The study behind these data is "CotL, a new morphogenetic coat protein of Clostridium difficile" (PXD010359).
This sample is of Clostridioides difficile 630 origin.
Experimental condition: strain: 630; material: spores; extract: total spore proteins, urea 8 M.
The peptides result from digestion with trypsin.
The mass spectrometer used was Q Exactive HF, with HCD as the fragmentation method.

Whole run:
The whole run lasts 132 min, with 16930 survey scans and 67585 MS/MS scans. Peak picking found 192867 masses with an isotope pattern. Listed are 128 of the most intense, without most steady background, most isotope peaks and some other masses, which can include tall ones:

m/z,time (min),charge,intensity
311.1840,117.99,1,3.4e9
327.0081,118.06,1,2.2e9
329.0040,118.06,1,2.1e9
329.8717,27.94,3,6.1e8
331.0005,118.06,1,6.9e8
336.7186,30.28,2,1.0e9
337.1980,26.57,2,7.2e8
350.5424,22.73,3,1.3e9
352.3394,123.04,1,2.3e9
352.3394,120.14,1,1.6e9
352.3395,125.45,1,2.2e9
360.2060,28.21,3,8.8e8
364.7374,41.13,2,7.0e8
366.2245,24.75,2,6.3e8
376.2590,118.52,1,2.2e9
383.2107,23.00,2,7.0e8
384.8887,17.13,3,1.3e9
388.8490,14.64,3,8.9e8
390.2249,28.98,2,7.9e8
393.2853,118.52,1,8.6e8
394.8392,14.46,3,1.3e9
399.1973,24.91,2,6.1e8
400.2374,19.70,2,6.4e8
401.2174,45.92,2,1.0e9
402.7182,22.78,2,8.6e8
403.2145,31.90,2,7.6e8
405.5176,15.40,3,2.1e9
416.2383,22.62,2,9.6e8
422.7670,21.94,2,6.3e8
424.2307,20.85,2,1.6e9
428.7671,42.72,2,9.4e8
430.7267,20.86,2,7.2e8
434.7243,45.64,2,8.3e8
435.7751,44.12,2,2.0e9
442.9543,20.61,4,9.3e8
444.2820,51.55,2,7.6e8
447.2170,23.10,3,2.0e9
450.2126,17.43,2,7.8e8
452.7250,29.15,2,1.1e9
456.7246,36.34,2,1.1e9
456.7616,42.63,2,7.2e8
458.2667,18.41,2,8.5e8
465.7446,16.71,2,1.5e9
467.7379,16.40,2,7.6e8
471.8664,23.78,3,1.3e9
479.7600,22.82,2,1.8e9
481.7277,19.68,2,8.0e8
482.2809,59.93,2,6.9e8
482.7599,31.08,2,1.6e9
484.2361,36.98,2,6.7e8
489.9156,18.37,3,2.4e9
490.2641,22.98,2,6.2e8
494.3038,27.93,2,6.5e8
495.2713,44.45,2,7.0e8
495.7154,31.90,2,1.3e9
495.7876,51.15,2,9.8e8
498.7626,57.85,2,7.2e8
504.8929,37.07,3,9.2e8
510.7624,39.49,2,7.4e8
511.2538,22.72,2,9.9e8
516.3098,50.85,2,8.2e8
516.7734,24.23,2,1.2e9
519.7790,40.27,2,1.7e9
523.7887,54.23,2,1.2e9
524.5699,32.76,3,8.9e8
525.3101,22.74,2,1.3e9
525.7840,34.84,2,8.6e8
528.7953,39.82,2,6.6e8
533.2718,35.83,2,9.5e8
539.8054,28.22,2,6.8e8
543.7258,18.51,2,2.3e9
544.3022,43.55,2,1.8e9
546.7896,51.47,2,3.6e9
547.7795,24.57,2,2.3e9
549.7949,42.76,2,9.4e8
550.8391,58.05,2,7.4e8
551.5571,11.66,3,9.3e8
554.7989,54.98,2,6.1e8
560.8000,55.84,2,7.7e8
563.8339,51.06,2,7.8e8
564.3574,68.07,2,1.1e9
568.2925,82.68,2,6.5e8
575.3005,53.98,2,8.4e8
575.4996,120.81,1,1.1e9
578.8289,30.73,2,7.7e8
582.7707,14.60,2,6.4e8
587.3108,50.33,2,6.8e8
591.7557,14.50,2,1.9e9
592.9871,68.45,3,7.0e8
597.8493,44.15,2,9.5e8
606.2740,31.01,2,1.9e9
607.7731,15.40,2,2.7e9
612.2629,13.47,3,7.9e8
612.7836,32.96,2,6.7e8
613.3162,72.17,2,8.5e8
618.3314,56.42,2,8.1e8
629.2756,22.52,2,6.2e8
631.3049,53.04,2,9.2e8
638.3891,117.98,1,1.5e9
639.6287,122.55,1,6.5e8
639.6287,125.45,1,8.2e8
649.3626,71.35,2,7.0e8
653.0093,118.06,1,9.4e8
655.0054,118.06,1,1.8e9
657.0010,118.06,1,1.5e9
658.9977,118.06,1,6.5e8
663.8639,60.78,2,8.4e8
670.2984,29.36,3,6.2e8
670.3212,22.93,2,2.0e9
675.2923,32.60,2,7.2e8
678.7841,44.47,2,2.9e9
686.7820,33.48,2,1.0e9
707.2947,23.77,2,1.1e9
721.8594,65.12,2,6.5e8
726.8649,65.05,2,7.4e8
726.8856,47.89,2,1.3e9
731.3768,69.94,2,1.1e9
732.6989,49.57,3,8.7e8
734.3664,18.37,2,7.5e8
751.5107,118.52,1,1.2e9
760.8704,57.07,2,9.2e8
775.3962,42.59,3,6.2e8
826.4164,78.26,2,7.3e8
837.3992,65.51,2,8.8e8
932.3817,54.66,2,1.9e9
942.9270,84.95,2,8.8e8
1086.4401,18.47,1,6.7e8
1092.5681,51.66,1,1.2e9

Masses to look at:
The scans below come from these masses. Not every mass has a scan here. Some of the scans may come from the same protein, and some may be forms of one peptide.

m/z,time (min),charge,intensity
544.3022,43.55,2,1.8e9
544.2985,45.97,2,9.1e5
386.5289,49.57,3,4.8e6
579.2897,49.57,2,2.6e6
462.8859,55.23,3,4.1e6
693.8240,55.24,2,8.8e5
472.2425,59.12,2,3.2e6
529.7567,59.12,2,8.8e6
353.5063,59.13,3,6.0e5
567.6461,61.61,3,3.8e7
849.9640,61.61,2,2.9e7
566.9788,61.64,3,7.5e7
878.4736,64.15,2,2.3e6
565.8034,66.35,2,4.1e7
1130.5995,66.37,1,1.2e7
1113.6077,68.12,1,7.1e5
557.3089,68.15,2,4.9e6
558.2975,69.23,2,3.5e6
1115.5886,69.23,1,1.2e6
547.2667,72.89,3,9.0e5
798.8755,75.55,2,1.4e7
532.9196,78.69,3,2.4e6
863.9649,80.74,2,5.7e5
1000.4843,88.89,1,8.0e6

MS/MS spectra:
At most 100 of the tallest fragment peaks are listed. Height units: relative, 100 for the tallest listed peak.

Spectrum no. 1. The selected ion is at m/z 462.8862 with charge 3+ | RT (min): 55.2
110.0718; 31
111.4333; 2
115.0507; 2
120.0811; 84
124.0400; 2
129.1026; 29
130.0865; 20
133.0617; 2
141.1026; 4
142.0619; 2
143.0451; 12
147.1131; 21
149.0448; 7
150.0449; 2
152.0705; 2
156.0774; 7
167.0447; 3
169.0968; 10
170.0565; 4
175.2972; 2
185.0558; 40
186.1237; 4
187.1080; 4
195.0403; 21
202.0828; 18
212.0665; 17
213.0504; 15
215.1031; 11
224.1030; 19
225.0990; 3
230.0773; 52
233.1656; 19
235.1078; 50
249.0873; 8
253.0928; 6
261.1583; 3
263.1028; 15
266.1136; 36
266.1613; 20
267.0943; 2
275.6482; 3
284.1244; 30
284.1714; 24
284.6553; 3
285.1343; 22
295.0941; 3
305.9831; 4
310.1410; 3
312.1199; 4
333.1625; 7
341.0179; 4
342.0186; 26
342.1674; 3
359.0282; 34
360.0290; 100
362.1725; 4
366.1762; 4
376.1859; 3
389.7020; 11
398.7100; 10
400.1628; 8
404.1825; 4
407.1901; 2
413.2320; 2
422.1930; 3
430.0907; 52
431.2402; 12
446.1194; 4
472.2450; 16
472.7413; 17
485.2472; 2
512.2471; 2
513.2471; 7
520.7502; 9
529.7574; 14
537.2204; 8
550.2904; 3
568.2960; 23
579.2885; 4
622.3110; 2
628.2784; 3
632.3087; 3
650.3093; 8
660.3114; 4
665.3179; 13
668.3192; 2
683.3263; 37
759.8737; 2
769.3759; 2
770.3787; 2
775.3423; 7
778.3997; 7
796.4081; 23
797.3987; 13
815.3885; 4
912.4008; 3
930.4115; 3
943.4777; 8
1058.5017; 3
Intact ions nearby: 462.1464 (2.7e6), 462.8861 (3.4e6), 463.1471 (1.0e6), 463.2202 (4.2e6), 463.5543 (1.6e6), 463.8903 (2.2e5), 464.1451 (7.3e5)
Top candidate: DNVDFLDHFHK (prob. 99%)
Protein: YmaF family (BN1095_1300077, A0A031WGR9)
Peak assignments: Imm-F (120.0811), b2 (230.0773), y5 (683.3263), Imm-H (110.0718), y1-H2O (129.1026), y2 (284.1714), y6 (796.4081), y4 (568.2960), y1 (147.1131), y1-NH3 (130.0865), y2-H2O (266.1613), a2 (202.0828), b2-H2O (212.0665), y7²⁺ (472.2450), b2-NH3 (213.0504), y8²⁺ (529.7574), y5-H2O (665.3179), y3 (431.2402), y6-H2O²⁺ (389.7020), y6²⁺ (398.7100), y8-H2O²⁺ (520.7502), int DHF (400.1628), y7 (943.4777), int DHFH (537.2204), int FLDH (513.2471), y6-H2O (778.3997), y5-H2O²⁺ (333.1625), int VDF (362.1725), b3-NH3 (312.1199), y9²⁺ (579.2885), int LDH (366.1762), y4²⁺ (284.6553), int HFH (422.1930), y8 (1058.5017), y5²⁺ (342.1674), int DFL (376.1859), y4-H2O (550.2904), y3-H2O (413.2320)

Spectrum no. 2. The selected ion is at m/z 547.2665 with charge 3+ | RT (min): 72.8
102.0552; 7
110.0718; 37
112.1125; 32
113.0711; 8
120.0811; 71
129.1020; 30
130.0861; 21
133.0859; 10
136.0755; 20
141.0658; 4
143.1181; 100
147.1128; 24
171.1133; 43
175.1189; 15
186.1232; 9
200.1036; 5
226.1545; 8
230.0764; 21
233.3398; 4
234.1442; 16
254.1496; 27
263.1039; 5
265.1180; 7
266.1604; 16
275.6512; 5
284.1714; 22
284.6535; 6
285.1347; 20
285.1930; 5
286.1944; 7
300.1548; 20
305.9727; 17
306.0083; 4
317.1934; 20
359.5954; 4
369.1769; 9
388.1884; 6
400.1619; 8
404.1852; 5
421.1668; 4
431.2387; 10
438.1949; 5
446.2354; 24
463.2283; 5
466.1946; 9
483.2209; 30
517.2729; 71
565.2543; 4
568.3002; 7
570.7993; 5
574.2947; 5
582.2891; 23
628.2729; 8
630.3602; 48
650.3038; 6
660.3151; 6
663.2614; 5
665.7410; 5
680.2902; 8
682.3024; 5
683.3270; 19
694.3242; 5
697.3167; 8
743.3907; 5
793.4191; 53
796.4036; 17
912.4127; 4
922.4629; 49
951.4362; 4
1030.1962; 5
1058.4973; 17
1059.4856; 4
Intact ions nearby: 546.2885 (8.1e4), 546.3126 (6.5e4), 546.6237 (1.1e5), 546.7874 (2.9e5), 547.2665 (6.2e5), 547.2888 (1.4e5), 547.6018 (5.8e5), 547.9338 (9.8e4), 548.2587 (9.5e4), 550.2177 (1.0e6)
Against scan 1, the neutral mass is about 253.14 Da heavier. Recurring here: that scan's y1, y2, y3, y4, y4²⁺, y5, y6 and y8. Moved by the same mass: that scan's b2 to 483.2209 (b4 here).
Top candidate: [Delta:H(2)C(2)]-INDNVDFLDHFHK (prob. 85%)
Protein: YmaF family (BN1095_1300077, A0A031WGR9)
Peak assignments: Imm-F (120.0811), Imm-H (110.0718), a1 (112.1125), y1-H2O (129.1020), b4 (483.2209), b2 (254.1496), y1 (147.1128), b5 (582.2891), y2 (284.1714), y1-NH3 (130.0861), y5 (683.3270), y6 (796.4036), y8 (1058.4973), y2-H2O (266.1604), y3 (431.2387), b3 (369.1769), b4-NH3 (466.1946), int DHF (400.1619), b6 (697.3167), a2 (226.1545), b6-NH3 (680.2902), y4 (568.3002), y4²⁺ (284.6535)

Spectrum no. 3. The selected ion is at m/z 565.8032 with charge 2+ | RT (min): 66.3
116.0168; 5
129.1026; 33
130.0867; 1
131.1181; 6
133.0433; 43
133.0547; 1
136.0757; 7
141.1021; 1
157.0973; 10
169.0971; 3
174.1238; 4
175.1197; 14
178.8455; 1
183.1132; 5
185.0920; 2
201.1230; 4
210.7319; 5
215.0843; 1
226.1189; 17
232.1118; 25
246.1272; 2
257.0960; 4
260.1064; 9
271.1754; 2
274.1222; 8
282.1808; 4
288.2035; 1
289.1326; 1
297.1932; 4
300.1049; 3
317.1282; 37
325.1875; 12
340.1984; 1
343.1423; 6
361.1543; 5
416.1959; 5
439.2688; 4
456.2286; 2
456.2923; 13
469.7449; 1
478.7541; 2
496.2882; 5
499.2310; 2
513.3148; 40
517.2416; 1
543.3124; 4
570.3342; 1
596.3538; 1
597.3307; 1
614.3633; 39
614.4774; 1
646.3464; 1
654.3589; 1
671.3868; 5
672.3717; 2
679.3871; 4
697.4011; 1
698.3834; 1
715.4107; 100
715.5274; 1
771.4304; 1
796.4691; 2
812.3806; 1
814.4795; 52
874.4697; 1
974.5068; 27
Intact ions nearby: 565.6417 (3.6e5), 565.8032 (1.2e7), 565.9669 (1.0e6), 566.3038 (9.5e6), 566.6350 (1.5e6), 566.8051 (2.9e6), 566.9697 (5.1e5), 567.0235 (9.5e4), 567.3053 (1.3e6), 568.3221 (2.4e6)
Top candidate: [Carbamyl]-IC[Carbamidomethyl]VTTGPAIR (prob. 90%)
Protein: YmaF family (BN1095_1300077, A0A031WGR9)
Peak assignments: y7 (715.4107), y8 (814.4795), Imm-C(cam) (133.0433), y5 (513.3148), y6 (614.3633), b2 (317.1282), a1 (129.1026), y9 (974.5068), int C[Carbamidomethyl]V-CO (232.1118), int GPA (226.1189), y1 (175.1197), y4 (456.2923), b1 (157.0973), int C[Carbamidomethyl]V (260.1064), int C[Carbamidomethyl]VT-H2O (343.1423), y5-NH3 (496.2882), b3 (416.1959), int C[Carbamidomethyl]VT (361.1543), int VT-H2O (183.1132), y4-NH3 (439.2688), int VT (201.1230), int PAI (282.1808), int PA (169.0971), b4-H2O (499.2310), y9-H2O²⁺ (478.7541), y8-H2O (796.4691), y2-NH3 (271.1754), y7-H2O (697.4011), int PA-CO (141.1021), y7-NH3 (698.3834), y6-NH3 (597.3307), y6-H2O (596.3538), y2 (288.2035), b4 (517.2416), a2 (289.1326)

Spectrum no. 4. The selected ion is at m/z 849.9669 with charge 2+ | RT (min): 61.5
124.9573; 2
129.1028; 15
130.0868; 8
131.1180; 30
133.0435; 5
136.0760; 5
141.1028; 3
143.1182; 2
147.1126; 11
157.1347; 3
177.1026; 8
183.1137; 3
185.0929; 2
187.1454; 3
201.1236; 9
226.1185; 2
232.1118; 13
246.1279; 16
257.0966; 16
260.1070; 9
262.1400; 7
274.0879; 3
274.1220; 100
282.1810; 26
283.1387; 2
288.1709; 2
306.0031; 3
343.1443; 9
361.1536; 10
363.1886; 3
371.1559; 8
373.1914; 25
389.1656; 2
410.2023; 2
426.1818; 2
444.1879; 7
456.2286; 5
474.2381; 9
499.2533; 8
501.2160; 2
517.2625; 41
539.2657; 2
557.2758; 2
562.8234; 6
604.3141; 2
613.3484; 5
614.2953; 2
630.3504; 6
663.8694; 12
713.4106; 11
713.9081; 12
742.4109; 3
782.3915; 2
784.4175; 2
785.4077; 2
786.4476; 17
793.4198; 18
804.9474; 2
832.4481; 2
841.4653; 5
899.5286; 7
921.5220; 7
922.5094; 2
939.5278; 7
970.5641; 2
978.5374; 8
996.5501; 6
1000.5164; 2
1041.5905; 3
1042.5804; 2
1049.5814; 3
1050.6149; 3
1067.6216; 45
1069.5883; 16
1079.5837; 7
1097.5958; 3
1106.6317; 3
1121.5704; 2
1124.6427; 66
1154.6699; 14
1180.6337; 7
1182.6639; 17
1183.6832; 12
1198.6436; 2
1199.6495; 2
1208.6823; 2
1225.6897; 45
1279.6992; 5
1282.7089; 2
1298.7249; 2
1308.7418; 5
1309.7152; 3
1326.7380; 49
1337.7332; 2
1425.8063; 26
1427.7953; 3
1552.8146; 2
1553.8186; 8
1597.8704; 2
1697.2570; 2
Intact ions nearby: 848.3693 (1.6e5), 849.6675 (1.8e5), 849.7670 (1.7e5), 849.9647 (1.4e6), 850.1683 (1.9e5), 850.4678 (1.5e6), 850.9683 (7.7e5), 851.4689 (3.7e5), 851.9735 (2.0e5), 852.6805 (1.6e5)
Top candidate: IC[Carbamidomethyl]VTTGPAIRIPGTDK (prob. 99%)
Protein: YmaF family (BN1095_1300077, A0A031WGR9)
Peak assignments: b2 (274.1220), y11 (1124.6427), y13 (1326.7380), y10 (1067.6216), y12 (1225.6897), y5 (517.2625), y14 (1425.8063), int PAI (282.1810), b3 (373.1914), y15²⁺ (793.4198), y7 (786.4476), b11 (1182.6639), a2 (246.1279), b10 (1069.5883), y1-H2O (129.1028), a11 (1154.6699), int C[Carbamidomethyl]V-CO (232.1118), y13²⁺ (663.8694), y14²⁺+i (713.9081), y14²⁺ (713.4106), y1 (147.1126), int C[Carbamidomethyl]VT (361.1536), b4 (474.2381), int C[Carbamidomethyl]V (260.1070), int C[Carbamidomethyl]VT-H2O (343.1443), int VT (201.1236), int PGTD (371.1559), y1-NH3 (130.0868), y5-H2O (499.2533), y8 (899.5286), y2 (262.1400), y6 (630.3504), y11²⁺ (562.8234), b4-H2O (456.2286), y12²⁺ (613.3484), Imm-C(cam) (133.0435), int VT-H2O (183.1137), a10 (1041.5905), y13-NH3 (1309.7152), y3 (363.1886), y11-H2O (1106.6317), b15 (1552.8146), b6-H2O (614.2953), int GPA (226.1185), y15-H2O²⁺ (784.4175), b5-H2O (557.2758), y9 (970.5641), b8-H2O (782.3915)

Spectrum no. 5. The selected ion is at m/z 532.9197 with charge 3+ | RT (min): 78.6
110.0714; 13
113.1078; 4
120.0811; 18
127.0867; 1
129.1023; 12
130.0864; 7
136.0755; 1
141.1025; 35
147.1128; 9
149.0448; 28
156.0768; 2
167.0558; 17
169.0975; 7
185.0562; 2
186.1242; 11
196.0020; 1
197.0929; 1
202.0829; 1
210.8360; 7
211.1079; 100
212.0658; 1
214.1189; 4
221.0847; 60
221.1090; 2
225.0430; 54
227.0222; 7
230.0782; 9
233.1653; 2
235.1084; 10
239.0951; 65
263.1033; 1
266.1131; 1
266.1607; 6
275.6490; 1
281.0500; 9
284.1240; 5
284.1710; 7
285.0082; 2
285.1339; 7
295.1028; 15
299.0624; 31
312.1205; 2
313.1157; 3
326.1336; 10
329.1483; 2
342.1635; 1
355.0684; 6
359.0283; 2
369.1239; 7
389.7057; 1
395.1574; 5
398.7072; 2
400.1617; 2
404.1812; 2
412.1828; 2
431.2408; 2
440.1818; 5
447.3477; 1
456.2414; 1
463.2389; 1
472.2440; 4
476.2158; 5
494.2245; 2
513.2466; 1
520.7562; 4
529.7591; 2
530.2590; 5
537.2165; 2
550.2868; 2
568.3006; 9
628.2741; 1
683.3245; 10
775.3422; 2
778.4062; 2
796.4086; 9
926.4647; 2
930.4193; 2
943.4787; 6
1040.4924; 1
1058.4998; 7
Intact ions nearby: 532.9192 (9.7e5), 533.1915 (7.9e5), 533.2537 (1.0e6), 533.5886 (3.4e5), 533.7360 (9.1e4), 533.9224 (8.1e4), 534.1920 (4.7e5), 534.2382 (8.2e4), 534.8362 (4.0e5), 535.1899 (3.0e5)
Against scan 2, the neutral mass is about 43.04 Da lighter. Shared peaks include that scan's y1, y2, y3, y4, y5, y6 and y8. Shifted by that mass: that scan's b2 to 211.1079, b3 to 326.1336, b4 to 440.1818.
Top candidate: IN[Ammonia-loss]DNVDFLDHFHK (prob. 70%)
Protein: YmaF family (BN1095_1300077, A0A031WGR9), if the peptide is right
Peak assignments: b2 (211.1079), Imm-F (120.0811), Imm-H (110.0714), y1-H2O (129.1023), y5 (683.3245), b3 (326.1336), y4 (568.3006), y1 (147.1128), y6 (796.4086), y2 (284.1710), y1-NH3 (130.0864), y8 (1058.4998), y2-H2O (266.1607), y7 (943.4787), b4 (440.1818), int NVDF (476.2158), y8-H2O²⁺ (520.7562), y7²⁺ (472.2440), y3 (431.2408), y8²⁺ (529.7591), int DHFH (537.2165), y4-H2O (550.2868), a4 (412.1828), y6-H2O (778.4062), int DNV (329.1483), int DHF (400.1617), y6²⁺ (398.7072), y7-NH3 (926.4647), y8-H2O (1040.4924), y6-H2O²⁺ (389.7057), y7-H2O²⁺ (463.2389), int FLDH (513.2466), y5²⁺ (342.1635)

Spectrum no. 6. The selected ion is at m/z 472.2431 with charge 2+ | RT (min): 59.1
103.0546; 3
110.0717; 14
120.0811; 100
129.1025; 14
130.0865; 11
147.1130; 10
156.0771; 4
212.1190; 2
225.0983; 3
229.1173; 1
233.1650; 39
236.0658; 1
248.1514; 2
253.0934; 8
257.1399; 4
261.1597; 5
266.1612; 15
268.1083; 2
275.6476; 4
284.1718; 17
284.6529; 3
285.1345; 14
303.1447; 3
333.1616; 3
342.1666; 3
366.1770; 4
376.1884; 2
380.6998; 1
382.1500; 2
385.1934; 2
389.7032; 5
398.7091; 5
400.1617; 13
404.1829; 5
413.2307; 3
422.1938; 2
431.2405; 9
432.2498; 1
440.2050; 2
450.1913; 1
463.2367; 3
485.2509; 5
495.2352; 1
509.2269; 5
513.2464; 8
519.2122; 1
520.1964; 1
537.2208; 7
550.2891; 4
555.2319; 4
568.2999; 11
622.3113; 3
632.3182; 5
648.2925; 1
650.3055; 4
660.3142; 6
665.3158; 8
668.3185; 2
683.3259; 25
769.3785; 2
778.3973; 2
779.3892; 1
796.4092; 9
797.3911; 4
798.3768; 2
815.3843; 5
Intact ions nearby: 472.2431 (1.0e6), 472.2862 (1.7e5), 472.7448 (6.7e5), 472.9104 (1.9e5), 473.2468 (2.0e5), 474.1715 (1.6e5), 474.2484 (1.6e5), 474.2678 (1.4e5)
Compared with scan 1, the neutral mass is about 443.17 Da lighter. The peaks in common include scan 1's y2, y3, y4, y4²⁺, y5, y5²⁺, y6 and y6²⁺.
Top candidate: FLDHFHK (prob. 99%)
Protein: YmaF family (BN1095_1300077, A0A031WGR9)
Peak assignments: Imm-F (120.0811), a2 (233.1650), y5 (683.3259), y2 (284.1718), y2-H2O (266.1612), y1-H2O (129.1025), Imm-H (110.0717), int HF (285.1345), int DHF (400.1617), y4 (568.2999), y1-NH3 (130.0865), y1 (147.1130), y6 (796.4092), y3 (431.2405), y5-H2O (665.3158), int DH (253.0934), b4 (513.2464), int DHFH (537.2208), b5 (660.3142), a4 (485.2509), b2 (261.1597), y6-H2O²⁺ (389.7032), a5 (632.3182), y6²⁺ (398.7091), int LDH (366.1770), y4-H2O (550.2891), int HF-CO (257.1399), y5-H2O²⁺ (333.1616), parent-H2O²⁺ (463.2367), y3-H2O (413.2307), y4²⁺ (284.6529), y5²⁺ (342.1666), int DH-CO (225.0983), y6-H2O (778.3973), b3 (376.1884), int HFH (422.1938), y6-NH3 (779.3892), b4-H2O (495.2352), int LD (229.1173)

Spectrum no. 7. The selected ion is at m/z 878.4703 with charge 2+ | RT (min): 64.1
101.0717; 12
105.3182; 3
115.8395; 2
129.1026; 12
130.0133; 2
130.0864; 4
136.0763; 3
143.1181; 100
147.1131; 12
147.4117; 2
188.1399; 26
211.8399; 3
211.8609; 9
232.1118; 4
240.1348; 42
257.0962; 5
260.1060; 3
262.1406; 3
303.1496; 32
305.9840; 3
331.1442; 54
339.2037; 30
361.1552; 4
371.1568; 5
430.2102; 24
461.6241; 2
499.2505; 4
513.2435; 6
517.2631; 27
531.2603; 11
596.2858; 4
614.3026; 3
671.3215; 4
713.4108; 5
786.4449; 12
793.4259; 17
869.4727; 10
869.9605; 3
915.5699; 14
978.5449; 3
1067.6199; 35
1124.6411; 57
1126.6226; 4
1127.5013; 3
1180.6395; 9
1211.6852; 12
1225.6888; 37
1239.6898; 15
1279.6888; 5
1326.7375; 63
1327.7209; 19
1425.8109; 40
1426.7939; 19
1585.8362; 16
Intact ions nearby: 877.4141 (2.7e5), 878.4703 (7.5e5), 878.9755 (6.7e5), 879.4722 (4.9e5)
Compared with scan 4, the neutral mass is about 57.01 Da heavier. The peaks in common include that scan's y7, y10, y11, y12, y13, y14, y14²⁺ and y15²⁺. Shifted by that mass: that scan's b11 to 1239.6898.
Top candidate: [Carbamidomethyl]-IC[Carbamidomethyl]VTTGPAIRIPGTDK (prob. 80%)
Protein: YmaF family (BN1095_1300077, A0A031WGR9), if the peptide is right
Peak assignments: a1 (143.1181), y13 (1326.7375), y11 (1124.6411), b2 (331.1442), y14 (1425.8109), y12 (1225.6888), y10 (1067.6199), a2 (303.1496), int GPAI (339.2037), y5 (517.2631), b3 (430.2102), y15²⁺ (793.4259), y15 (1585.8362), b11 (1239.6898), y7 (786.4449), y1-H2O (129.1026), y1 (147.1131), b4 (531.2603), parent-H2O²⁺ (869.4727), b4-H2O (513.2435), y14²⁺ (713.4108), int PGTD (371.1568), b6-H2O (671.3215), int C[Carbamidomethyl]V-CO (232.1118), y1-NH3 (130.0864), y5-H2O (499.2505), int C[Carbamidomethyl]VT (361.1552), y2 (262.1406), int C[Carbamidomethyl]V (260.1060), parent-NH3²⁺ (869.9605), b5-H2O (614.3026)

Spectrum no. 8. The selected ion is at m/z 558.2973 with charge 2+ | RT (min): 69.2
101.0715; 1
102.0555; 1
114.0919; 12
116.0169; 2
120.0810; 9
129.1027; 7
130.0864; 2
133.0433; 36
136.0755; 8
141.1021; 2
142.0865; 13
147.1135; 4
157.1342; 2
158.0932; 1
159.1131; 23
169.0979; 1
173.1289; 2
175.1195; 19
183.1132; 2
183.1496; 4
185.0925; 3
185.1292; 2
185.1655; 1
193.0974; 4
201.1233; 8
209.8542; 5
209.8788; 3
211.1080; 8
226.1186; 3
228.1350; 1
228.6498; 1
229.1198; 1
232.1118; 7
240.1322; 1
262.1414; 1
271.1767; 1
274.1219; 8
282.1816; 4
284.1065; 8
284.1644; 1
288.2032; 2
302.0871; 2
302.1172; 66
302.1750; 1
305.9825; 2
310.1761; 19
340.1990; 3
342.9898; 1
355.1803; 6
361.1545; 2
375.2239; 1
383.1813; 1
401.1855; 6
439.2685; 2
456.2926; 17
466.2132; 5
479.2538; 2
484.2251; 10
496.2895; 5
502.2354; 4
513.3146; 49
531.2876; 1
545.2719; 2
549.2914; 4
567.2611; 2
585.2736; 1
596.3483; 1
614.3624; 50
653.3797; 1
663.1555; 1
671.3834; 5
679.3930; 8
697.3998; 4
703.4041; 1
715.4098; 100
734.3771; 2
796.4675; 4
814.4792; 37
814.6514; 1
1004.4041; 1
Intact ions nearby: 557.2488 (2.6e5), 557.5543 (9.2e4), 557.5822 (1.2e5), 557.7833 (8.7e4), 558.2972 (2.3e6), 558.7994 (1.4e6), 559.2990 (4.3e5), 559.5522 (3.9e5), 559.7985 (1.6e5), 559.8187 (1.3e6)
Relative to scan 3, this peptide measures about 15.01 Da lighter. Shared peaks include scan 3's y1, y2, y4, y5, y6, y7 and y8. Shifted by that mass: that scan's b1 to 142.0865, b2 to 302.1172, b3 to 401.1855, b4 to 502.2354.
Top candidate: [Formyl]-IC[Carbamidomethyl]VTTGPAIR (prob. 90%)
Protein: YmaF family (BN1095_1300077, A0A031WGR9)
Peak assignments: y7 (715.4098), b2 (302.1172), y6 (614.3624), y5 (513.3146), y8 (814.4792), Imm-C(cam) (133.0433), y1 (175.1195), y4 (456.2926), b1 (142.0865), a1 (114.0919), b4-H2O (484.2251), a2 (274.1219), b2-H2O (284.1065), int VT (201.1233), b3 (401.1855), y5-NH3 (496.2895), b4 (502.2354), parent-H2O²⁺ (549.2914), y7-H2O (697.3998), y8-H2O (796.4675), int PAI (282.1816), int GPA (226.1186), int C[Carbamidomethyl]VT (361.1545), int VT-H2O (183.1132), y4-NH3 (439.2685), int PA-CO (141.1021), y2 (288.2032), int AI (185.1292), int VT-CO (173.1289), int AI-CO (157.1342), b5-H2O (585.2736), int PA (169.0979), y6-H2O (596.3483), y2-NH3 (271.1767), y1-NH3 (158.0932)

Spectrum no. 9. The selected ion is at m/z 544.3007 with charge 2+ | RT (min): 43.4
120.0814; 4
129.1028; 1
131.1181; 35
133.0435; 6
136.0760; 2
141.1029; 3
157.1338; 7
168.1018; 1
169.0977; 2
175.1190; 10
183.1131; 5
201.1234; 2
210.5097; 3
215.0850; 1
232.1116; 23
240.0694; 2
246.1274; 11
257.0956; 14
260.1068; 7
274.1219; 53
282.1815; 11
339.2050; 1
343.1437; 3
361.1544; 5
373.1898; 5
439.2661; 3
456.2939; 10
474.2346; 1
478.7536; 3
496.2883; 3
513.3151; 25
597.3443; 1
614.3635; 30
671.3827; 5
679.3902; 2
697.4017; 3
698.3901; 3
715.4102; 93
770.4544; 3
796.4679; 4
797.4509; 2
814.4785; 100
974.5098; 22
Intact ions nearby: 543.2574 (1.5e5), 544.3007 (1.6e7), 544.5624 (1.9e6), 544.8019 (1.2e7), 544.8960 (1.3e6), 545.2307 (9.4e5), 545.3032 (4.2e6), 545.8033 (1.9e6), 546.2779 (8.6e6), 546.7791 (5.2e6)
Compared with scan 8, this peptide measures about 27.99 Da lighter. The peaks in common include scan 8's y1, y4, y5, y6, y7 and y8. Shifted by that mass: that scan's b2 to 274.1219, b3 to 373.1898, b4 to 474.2346.
Top candidate: IC[Carbamidomethyl]VTTGPAIR (prob. 99%)
Protein: YmaF family (BN1095_1300077, A0A031WGR9)
Peak assignments: y8 (814.4785), y7 (715.4102), b2 (274.1219), y6 (614.3635), y5 (513.3151), int C[Carbamidomethyl]V-CO (232.1116), y9 (974.5098), a2 (246.1274), int PAI (282.1815), y1 (175.1190), y4 (456.2939), int C[Carbamidomethyl]V (260.1068), Imm-C(cam) (133.0435), b3 (373.1898), int VT-H2O (183.1131), int C[Carbamidomethyl]VT (361.1544), y8-H2O (796.4679), int C[Carbamidomethyl]VT-H2O (343.1437), y4-NH3 (439.2661), y5-NH3 (496.2883), y9-H2O²⁺ (478.7536), y7-H2O (697.4017), int PA-CO (141.1029), y7-NH3 (698.3901), int PA (169.0977), int VT (201.1234), y8-NH3 (797.4509), b4 (474.2346), int GPAI (339.2050)

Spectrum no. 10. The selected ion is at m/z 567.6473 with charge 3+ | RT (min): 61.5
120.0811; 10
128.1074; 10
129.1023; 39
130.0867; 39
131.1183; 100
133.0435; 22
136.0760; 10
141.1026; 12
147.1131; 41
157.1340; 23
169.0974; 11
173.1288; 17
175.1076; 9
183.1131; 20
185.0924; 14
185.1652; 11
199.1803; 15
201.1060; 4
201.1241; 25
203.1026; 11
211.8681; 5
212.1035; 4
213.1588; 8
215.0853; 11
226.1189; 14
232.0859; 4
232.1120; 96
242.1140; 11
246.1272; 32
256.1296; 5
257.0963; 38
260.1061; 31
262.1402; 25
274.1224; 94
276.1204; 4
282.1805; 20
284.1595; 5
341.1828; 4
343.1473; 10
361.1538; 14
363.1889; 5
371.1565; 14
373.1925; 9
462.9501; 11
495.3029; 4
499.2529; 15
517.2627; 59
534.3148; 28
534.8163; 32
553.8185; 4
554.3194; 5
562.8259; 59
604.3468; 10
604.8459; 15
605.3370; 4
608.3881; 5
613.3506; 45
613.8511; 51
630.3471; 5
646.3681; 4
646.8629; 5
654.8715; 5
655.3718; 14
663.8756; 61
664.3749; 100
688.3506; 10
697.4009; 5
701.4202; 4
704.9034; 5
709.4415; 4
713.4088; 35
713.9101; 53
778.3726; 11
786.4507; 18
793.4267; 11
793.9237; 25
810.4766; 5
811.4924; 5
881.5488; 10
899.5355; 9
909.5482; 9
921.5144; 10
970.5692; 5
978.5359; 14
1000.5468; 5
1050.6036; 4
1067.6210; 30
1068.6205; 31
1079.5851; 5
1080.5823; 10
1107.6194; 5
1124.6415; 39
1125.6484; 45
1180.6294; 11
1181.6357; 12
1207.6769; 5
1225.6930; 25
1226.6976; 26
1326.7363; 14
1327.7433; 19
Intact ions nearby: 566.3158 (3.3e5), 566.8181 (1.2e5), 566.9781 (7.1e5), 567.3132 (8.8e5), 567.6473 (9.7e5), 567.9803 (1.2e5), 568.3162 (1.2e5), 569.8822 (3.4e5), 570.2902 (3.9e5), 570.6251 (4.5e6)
Top candidate: IC[Carbamidomethyl]VTTGPAIRIPGTDK via the M+2 peak (prob. 99%)
Protein: YmaF family (BN1095_1300077, A0A031WGR9)
Peak assignments: y13²⁺+i (664.3749), b2 (274.1224), y13²⁺ (663.8756), y5 (517.2627), y11²⁺ (562.8259), y14²⁺+i (713.9101), y12²⁺+i (613.8511), y12²⁺ (613.3506), y11+i (1125.6484), y1 (147.1131), y1-NH3 (130.0867), y11 (1124.6415), y1-H2O (129.1023), y14²⁺ (713.4088), y10²⁺+i (534.8163), a2 (246.1272), y10+i (1068.6205), y10 (1067.6210), y10²⁺ (534.3148), y12+i (1226.6976), y15²⁺+i (793.9237), y2 (262.1402), y12 (1225.6930), Imm-C(cam) (133.0435), int PAI (282.1805), y13+i (1327.7433), y7 (786.4507), y5-H2O (499.2529), y12-H2O²⁺+i (604.8459), int PGTD (371.1565), y13-H2O²⁺+i (655.3718), int GPA (226.1189), y13 (1326.7363), int C[Carbamidomethyl]VT (361.1538), y15²⁺ (793.4267), y12-H2O²⁺ (604.3468), b3 (373.1925), y8 (899.5355), y9 (970.5692), int TGP (256.1296), y13-H2O²⁺ (654.8715), y6 (630.3471), y3 (363.1889), y11-NH3 (1107.6194), y12-H2O (1207.6769), y11-H2O²⁺+i (554.3194), y11-H2O²⁺ (553.8185), y10-NH3 (1050.6036)

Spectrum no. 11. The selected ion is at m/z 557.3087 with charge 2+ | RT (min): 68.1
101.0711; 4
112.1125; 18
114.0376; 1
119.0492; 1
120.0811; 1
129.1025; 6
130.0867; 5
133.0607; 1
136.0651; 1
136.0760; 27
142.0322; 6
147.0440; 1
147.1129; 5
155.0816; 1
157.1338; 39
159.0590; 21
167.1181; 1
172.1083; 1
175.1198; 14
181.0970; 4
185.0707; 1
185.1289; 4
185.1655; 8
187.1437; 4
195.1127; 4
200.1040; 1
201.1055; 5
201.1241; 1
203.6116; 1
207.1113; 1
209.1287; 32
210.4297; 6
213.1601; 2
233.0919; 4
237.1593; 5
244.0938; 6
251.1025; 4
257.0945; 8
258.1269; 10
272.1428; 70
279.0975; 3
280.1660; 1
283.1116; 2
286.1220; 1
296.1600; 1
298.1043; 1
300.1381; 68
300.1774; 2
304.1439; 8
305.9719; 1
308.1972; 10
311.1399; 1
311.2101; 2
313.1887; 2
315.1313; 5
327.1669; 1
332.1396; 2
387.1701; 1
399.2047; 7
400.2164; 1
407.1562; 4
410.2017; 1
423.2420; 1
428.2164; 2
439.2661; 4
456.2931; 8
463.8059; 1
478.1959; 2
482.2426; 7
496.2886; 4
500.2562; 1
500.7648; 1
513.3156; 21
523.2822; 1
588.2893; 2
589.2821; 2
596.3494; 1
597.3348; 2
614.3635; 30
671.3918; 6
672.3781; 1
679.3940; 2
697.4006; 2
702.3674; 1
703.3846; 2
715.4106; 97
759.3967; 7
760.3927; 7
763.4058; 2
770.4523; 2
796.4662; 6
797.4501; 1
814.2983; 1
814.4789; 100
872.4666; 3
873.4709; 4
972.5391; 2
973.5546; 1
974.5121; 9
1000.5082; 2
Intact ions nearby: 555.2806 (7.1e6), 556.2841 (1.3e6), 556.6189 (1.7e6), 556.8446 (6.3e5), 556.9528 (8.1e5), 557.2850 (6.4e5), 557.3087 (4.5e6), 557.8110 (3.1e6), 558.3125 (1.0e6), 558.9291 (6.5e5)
Relative to scan 9, the neutral mass is about 26.02 Da heavier. Shared peaks include scan 9's y1, y4, y5, y6, y7, y8 and y9. Moved by the same mass: that scan's b2 to 300.1381, b3 to 399.2047, b4 to 500.2562.
Top candidate: [Delta:H(2)C(2)]-IC[Carbamidomethyl]VTTGPAIR (prob. 85%)
Protein: YmaF family (BN1095_1300077, A0A031WGR9)
Peak assignments: y8 (814.4789), y7 (715.4106), a2 (272.1428), b2 (300.1381), int AI-CO (157.1338), y6 (614.3635), y5 (513.3156), a1 (112.1125), y1 (175.1198), y9 (974.5121), y4 (456.2931), b4-H2O (482.2426), b3 (399.2047), y8-H2O (796.4662), int AI (185.1289), y4-NH3 (439.2661), y5-NH3 (496.2886), y7-H2O (697.4006), y6-NH3 (597.3348), y8-NH3 (797.4501), y6-H2O (596.3494), int GP (155.0816), int VT (201.1241), int TGPA (327.1669), b4 (500.2562)

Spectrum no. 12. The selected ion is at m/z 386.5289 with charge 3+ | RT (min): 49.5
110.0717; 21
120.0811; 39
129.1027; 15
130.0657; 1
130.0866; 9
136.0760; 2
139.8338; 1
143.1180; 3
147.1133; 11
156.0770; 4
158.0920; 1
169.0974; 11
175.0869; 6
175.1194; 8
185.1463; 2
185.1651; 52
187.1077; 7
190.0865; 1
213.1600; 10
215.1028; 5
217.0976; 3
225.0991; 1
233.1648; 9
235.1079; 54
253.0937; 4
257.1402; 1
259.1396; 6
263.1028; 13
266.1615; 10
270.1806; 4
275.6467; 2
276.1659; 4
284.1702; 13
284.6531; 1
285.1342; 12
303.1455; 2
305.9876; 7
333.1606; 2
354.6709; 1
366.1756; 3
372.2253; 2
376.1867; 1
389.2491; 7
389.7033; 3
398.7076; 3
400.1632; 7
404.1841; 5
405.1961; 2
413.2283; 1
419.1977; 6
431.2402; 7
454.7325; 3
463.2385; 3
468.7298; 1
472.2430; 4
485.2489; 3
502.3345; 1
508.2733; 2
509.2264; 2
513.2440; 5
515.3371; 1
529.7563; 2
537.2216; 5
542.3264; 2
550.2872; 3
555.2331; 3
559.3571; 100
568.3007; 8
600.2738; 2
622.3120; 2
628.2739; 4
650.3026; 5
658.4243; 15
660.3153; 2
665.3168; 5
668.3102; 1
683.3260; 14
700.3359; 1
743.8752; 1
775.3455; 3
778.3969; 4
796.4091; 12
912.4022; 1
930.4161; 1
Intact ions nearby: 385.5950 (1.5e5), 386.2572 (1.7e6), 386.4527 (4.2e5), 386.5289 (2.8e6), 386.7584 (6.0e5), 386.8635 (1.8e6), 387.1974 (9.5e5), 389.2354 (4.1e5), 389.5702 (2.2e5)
Compared with scan 6, this peptide measures about 214.09 Da heavier. Shared peaks include scan 6's y1, y2, y3, y4, y4²⁺, y5, y6 and y6²⁺.
Top candidate: VDFLDHFHK (prob. 99%)
Protein: YmaF family (BN1095_1300077, A0A031WGR9)
Peak assignments: Imm-F (120.0811), Imm-H (110.0717), y1-H2O (129.1027), y5 (683.3260), y2 (284.1702), y6 (796.4091), y1 (147.1133), y2-H2O (266.1615), y1-NH3 (130.0866), y4 (568.3007), int DHF (400.1632), a2 (187.1077), y3 (431.2402), y5-H2O (665.3168), int DHFH (537.2216), b2 (215.1028), int FLDH (513.2440), y6-H2O (778.3969), y7²⁺ (472.2430), int LDH (366.1756), y6²⁺ (398.7076), y7-H2O²⁺ (463.2385), y6-H2O²⁺ (389.7033), y4-H2O (550.2872), y8²⁺ (529.7563), y5-H2O²⁺ (333.1606), y4²⁺ (284.6531), y3-H2O (413.2283), int DFL (376.1867)

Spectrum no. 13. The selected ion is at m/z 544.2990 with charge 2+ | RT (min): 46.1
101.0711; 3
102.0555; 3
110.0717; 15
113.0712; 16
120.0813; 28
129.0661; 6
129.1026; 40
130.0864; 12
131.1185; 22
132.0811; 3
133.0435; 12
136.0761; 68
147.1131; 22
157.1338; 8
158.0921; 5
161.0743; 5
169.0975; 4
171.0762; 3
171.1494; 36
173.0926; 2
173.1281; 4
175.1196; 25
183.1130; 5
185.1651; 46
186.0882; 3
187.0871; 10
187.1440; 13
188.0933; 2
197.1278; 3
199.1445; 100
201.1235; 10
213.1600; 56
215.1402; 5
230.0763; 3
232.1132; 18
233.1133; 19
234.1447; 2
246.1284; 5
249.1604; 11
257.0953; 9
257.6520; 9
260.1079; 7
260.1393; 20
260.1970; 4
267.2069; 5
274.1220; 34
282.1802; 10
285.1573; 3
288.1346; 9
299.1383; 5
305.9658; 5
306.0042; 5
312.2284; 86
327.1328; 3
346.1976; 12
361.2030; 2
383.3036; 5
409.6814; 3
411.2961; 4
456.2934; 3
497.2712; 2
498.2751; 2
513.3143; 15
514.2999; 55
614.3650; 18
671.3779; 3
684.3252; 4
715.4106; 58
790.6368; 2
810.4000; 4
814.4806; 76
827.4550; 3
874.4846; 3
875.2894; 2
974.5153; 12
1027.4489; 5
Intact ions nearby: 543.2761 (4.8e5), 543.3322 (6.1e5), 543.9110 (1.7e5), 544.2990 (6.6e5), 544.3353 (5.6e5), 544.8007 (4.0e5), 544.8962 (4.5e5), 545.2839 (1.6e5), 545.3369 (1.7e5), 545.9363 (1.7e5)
The same precursor as scan 9, but 3 min later. Recurring here: that scan's b2, y1, y4, y5, y6, y7, y8 and y9.
Top candidate: IC[Carbamidomethyl]VTTGPAIR (prob. 99%)
Protein: YmaF family (BN1095_1300077, A0A031WGR9)
Peak assignments: y8 (814.4806), y7 (715.4106), b2 (274.1220), y1 (175.1196), y6 (614.3650), y5 (513.3143), y9 (974.5153), Imm-C(cam) (133.0435), int PAI (282.1802), a2 (246.1284), y1-NH3 (158.0921), y4 (456.2934)

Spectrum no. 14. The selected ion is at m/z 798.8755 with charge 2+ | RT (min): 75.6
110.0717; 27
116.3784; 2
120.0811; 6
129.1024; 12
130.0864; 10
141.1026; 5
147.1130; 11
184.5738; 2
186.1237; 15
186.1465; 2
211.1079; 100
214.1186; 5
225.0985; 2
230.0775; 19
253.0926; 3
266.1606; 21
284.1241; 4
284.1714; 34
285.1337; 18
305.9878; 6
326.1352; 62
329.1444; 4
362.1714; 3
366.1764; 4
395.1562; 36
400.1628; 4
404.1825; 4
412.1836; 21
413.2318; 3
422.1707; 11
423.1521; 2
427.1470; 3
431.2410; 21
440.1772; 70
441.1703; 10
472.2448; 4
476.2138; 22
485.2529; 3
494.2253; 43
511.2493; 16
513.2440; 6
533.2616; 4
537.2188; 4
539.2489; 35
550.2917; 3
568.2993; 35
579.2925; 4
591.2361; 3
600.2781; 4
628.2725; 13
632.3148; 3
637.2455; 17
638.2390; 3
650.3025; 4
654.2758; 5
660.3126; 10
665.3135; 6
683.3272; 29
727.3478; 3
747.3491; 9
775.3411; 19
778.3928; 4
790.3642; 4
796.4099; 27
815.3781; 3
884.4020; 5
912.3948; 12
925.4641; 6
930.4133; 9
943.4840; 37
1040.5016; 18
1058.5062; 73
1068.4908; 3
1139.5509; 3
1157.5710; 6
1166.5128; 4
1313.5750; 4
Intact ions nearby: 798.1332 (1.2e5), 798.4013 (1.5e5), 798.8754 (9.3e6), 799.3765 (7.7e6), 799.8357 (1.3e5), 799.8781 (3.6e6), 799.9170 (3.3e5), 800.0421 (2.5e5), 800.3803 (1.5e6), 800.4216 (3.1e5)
Relative to scan 2, this peptide measures about 43.04 Da lighter. Recurring here: scan 2's y1, y2, y3, y4, y5, y6 and y8. Moved by the same mass: scan 2's b2 to 211.1079, b3 to 326.1352, b4 to 440.1772, b5 to 539.2489, b6 to 654.2758.
Top candidate: IN[Ammonia-loss]DNVDFLDHFHK (prob. 75%)
Protein: YmaF family (BN1095_1300077, A0A031WGR9), if the peptide is right
Peak assignments: b2 (211.1079), y8 (1058.5062), b4 (440.1772), b3 (326.1352), y7 (943.4840), b5 (539.2489), y4 (568.2993), y2 (284.1714), y5 (683.3272), Imm-H (110.0717), y6 (796.4099), int NVDF (476.2138), y2-H2O (266.1606), a4 (412.1836), y3 (431.2410), int DN (230.0775), y8-H2O (1040.5016), int HF (285.1337), b6-NH3 (637.2455), a5 (511.2493), int NV-CO (186.1237), y1-H2O (129.1024), b4-H2O (422.1707), y1 (147.1130), y1-NH3 (130.0864), y7-H2O (925.4641), Imm-F (120.0811), y9 (1157.5710), int FLDH (513.2440), y5-H2O (665.3135), int NV (214.1186), b6 (654.2758), y9²⁺ (579.2925), int DNV (329.1444), parent-NH3²⁺ (790.3642), b11 (1313.5750), b10 (1166.5128), y6-H2O (778.3928), y7²⁺ (472.2448), int LDH (366.1764), int DHFH (537.2188), int DHF (400.1628), y9-H2O (1139.5509), y4-H2O (550.2917), int VDF (362.1714), int DH (253.0926), y3-H2O (413.2318), b4-NH3 (423.1521), int DH-CO (225.0985)

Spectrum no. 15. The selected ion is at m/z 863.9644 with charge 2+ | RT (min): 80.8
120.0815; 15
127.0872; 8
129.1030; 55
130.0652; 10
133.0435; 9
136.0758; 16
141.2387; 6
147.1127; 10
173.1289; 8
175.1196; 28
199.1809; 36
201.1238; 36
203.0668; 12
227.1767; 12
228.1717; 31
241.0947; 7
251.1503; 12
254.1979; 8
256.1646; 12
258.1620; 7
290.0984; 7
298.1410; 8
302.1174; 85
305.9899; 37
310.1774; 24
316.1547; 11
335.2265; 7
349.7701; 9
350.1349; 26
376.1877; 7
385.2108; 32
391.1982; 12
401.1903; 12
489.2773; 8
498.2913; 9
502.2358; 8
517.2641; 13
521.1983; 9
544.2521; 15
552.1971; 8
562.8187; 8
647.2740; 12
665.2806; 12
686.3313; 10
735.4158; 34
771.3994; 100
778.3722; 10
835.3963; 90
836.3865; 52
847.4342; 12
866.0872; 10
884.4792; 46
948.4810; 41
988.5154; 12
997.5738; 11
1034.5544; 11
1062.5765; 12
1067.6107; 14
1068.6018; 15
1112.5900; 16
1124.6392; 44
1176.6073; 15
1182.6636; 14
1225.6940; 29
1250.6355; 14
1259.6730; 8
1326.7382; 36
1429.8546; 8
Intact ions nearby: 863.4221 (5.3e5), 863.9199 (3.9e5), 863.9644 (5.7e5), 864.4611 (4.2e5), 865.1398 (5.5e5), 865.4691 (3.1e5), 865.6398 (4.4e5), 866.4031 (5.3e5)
Top candidate: [Formyl]-IC[Carbamidomethyl]VTTGPAIRIPGTDK (prob. 40%)
Protein: YmaF family (BN1095_1300077, A0A031WGR9), if the peptide is right
Peak assignments: b2 (302.1174), y1-H2O (129.1030), y11 (1124.6392), y13 (1326.7382), y12 (1225.6940), y10 (1067.6107), y5 (517.2641), b3 (401.1903), y1 (147.1127), Imm-C(cam) (133.0435), y11²⁺ (562.8187), b4 (502.2358)

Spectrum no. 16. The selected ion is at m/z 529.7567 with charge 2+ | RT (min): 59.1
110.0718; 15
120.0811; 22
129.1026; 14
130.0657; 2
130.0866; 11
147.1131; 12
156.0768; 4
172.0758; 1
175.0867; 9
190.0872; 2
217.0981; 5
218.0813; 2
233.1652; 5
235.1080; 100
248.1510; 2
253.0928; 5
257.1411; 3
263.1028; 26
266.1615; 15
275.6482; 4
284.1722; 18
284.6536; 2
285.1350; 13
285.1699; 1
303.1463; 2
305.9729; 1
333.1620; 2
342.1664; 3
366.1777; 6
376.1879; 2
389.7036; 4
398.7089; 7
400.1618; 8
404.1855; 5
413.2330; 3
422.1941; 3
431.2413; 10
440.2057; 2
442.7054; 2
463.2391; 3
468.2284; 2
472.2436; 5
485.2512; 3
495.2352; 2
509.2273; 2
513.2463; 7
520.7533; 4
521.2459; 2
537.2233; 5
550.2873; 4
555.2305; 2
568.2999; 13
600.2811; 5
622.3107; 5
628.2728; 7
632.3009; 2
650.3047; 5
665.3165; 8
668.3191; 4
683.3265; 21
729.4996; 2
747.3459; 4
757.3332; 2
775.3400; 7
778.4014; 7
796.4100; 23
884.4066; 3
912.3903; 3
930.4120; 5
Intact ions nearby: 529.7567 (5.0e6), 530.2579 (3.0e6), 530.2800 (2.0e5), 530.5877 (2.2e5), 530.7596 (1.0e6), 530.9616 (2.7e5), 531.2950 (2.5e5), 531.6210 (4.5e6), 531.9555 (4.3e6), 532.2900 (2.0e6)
Compared with scan 12, the neutral mass is about 99.07 Da lighter. Recurring here: that scan's y2, y3, y4, y4²⁺, y5, y6, y6²⁺ and y7²⁺.
Top candidate: DFLDHFHK (prob. 99%)
Protein: YmaF family (BN1095_1300077, A0A031WGR9)
Peak assignments: a2 (235.1080), b2 (263.1028), y6 (796.4100), Imm-F (120.0811), y5 (683.3265), y2 (284.1722), Imm-H (110.0718), y2-H2O (266.1615), y1-H2O (129.1026), y4 (568.2999), int HF (285.1350), y1 (147.1131), y1-NH3 (130.0866), y3 (431.2413), int DHF (400.1618), y5-H2O (665.3165), int FLDH (513.2463), b6 (775.3400), b5 (628.2728), y6²⁺ (398.7089), y6-H2O (778.4014), int LDH (366.1777), int DH (253.0928), int DHFH (537.2233), a5 (600.2811), y7²⁺ (472.2436), y6-H2O²⁺ (389.7036), parent-H2O²⁺ (520.7533), a6 (747.3459), y4-H2O (550.2873), int HF-CO (257.1411), y7-H2O²⁺ (463.2391), int HFH (422.1941), y3-H2O (413.2330), y5²⁺ (342.1664), b3 (376.1879), y5-H2O²⁺ (333.1620), y4²⁺ (284.6536), parent-NH3²⁺ (521.2459), b6-H2O (757.3332)

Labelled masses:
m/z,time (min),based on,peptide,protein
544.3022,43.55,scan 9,IC[Carbamidomethyl]VTTGPAIR,YmaF family (A0A031WGR9)
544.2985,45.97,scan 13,IC[Carbamidomethyl]VTTGPAIR,YmaF family (A0A031WGR9)
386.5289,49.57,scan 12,VDFLDHFHK,YmaF family (A0A031WGR9)
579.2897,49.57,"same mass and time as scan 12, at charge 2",VDFLDHFHK,YmaF family (A0A031WGR9)
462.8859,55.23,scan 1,DNVDFLDHFHK,YmaF family (A0A031WGR9)
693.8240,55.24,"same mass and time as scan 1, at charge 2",DNVDFLDHFHK,YmaF family (A0A031WGR9)
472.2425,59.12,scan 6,FLDHFHK,YmaF family (A0A031WGR9)
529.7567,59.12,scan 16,DFLDHFHK,YmaF family (A0A031WGR9)
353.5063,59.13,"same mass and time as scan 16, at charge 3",DFLDHFHK,YmaF family (A0A031WGR9)
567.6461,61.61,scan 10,IC[Carbamidomethyl]VTTGPAIRIPGTDK via the M+2 peak,YmaF family (A0A031WGR9)
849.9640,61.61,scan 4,IC[Carbamidomethyl]VTTGPAIRIPGTDK,YmaF family (A0A031WGR9)
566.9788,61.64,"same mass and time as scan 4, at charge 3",IC[Carbamidomethyl]VTTGPAIRIPGTDK,YmaF family (A0A031WGR9)
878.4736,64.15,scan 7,[Carbamidomethyl]-IC[Carbamidomethyl]VTTGPAIRIPGTDK (uncertain),"YmaF family (A0A031WGR9), if the peptide is right"
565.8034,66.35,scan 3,[Carbamyl]-IC[Carbamidomethyl]VTTGPAIR,YmaF family (A0A031WGR9)
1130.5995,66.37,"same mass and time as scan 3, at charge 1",[Carbamyl]-IC[Carbamidomethyl]VTTGPAIR,YmaF family (A0A031WGR9)
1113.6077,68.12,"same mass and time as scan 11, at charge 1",[Delta:H(2)C(2)]-IC[Carbamidomethyl]VTTGPAIR,YmaF family (A0A031WGR9)
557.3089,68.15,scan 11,[Delta:H(2)C(2)]-IC[Carbamidomethyl]VTTGPAIR,YmaF family (A0A031WGR9)
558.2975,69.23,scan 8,[Formyl]-IC[Carbamidomethyl]VTTGPAIR,YmaF family (A0A031WGR9)
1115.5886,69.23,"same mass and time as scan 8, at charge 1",[Formyl]-IC[Carbamidomethyl]VTTGPAIR,YmaF family (A0A031WGR9)
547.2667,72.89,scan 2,[Delta:H(2)C(2)]-INDNVDFLDHFHK,YmaF family (A0A031WGR9)
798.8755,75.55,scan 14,IN[Ammonia-loss]DNVDFLDHFHK (uncertain),"YmaF family (A0A031WGR9), if the peptide is right"
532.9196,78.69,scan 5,IN[Ammonia-loss]DNVDFLDHFHK (uncertain),"YmaF family (A0A031WGR9), if the peptide is right"
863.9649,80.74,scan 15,[Formyl]-IC[Carbamidomethyl]VTTGPAIRIPGTDK (only a guess),"YmaF family (A0A031WGR9), if the peptide is right"
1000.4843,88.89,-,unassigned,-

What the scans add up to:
- Scans 1, 2, 3, 4, 6, 8, 9, 10, 11, 12, 13 and 16: 7 peptides of YmaF family (BN1095_1300077, A0A031WGR9). These scans cover residues 76-104 of its 134 residues. Scans 5, 7, 14 and 15 may belong here too.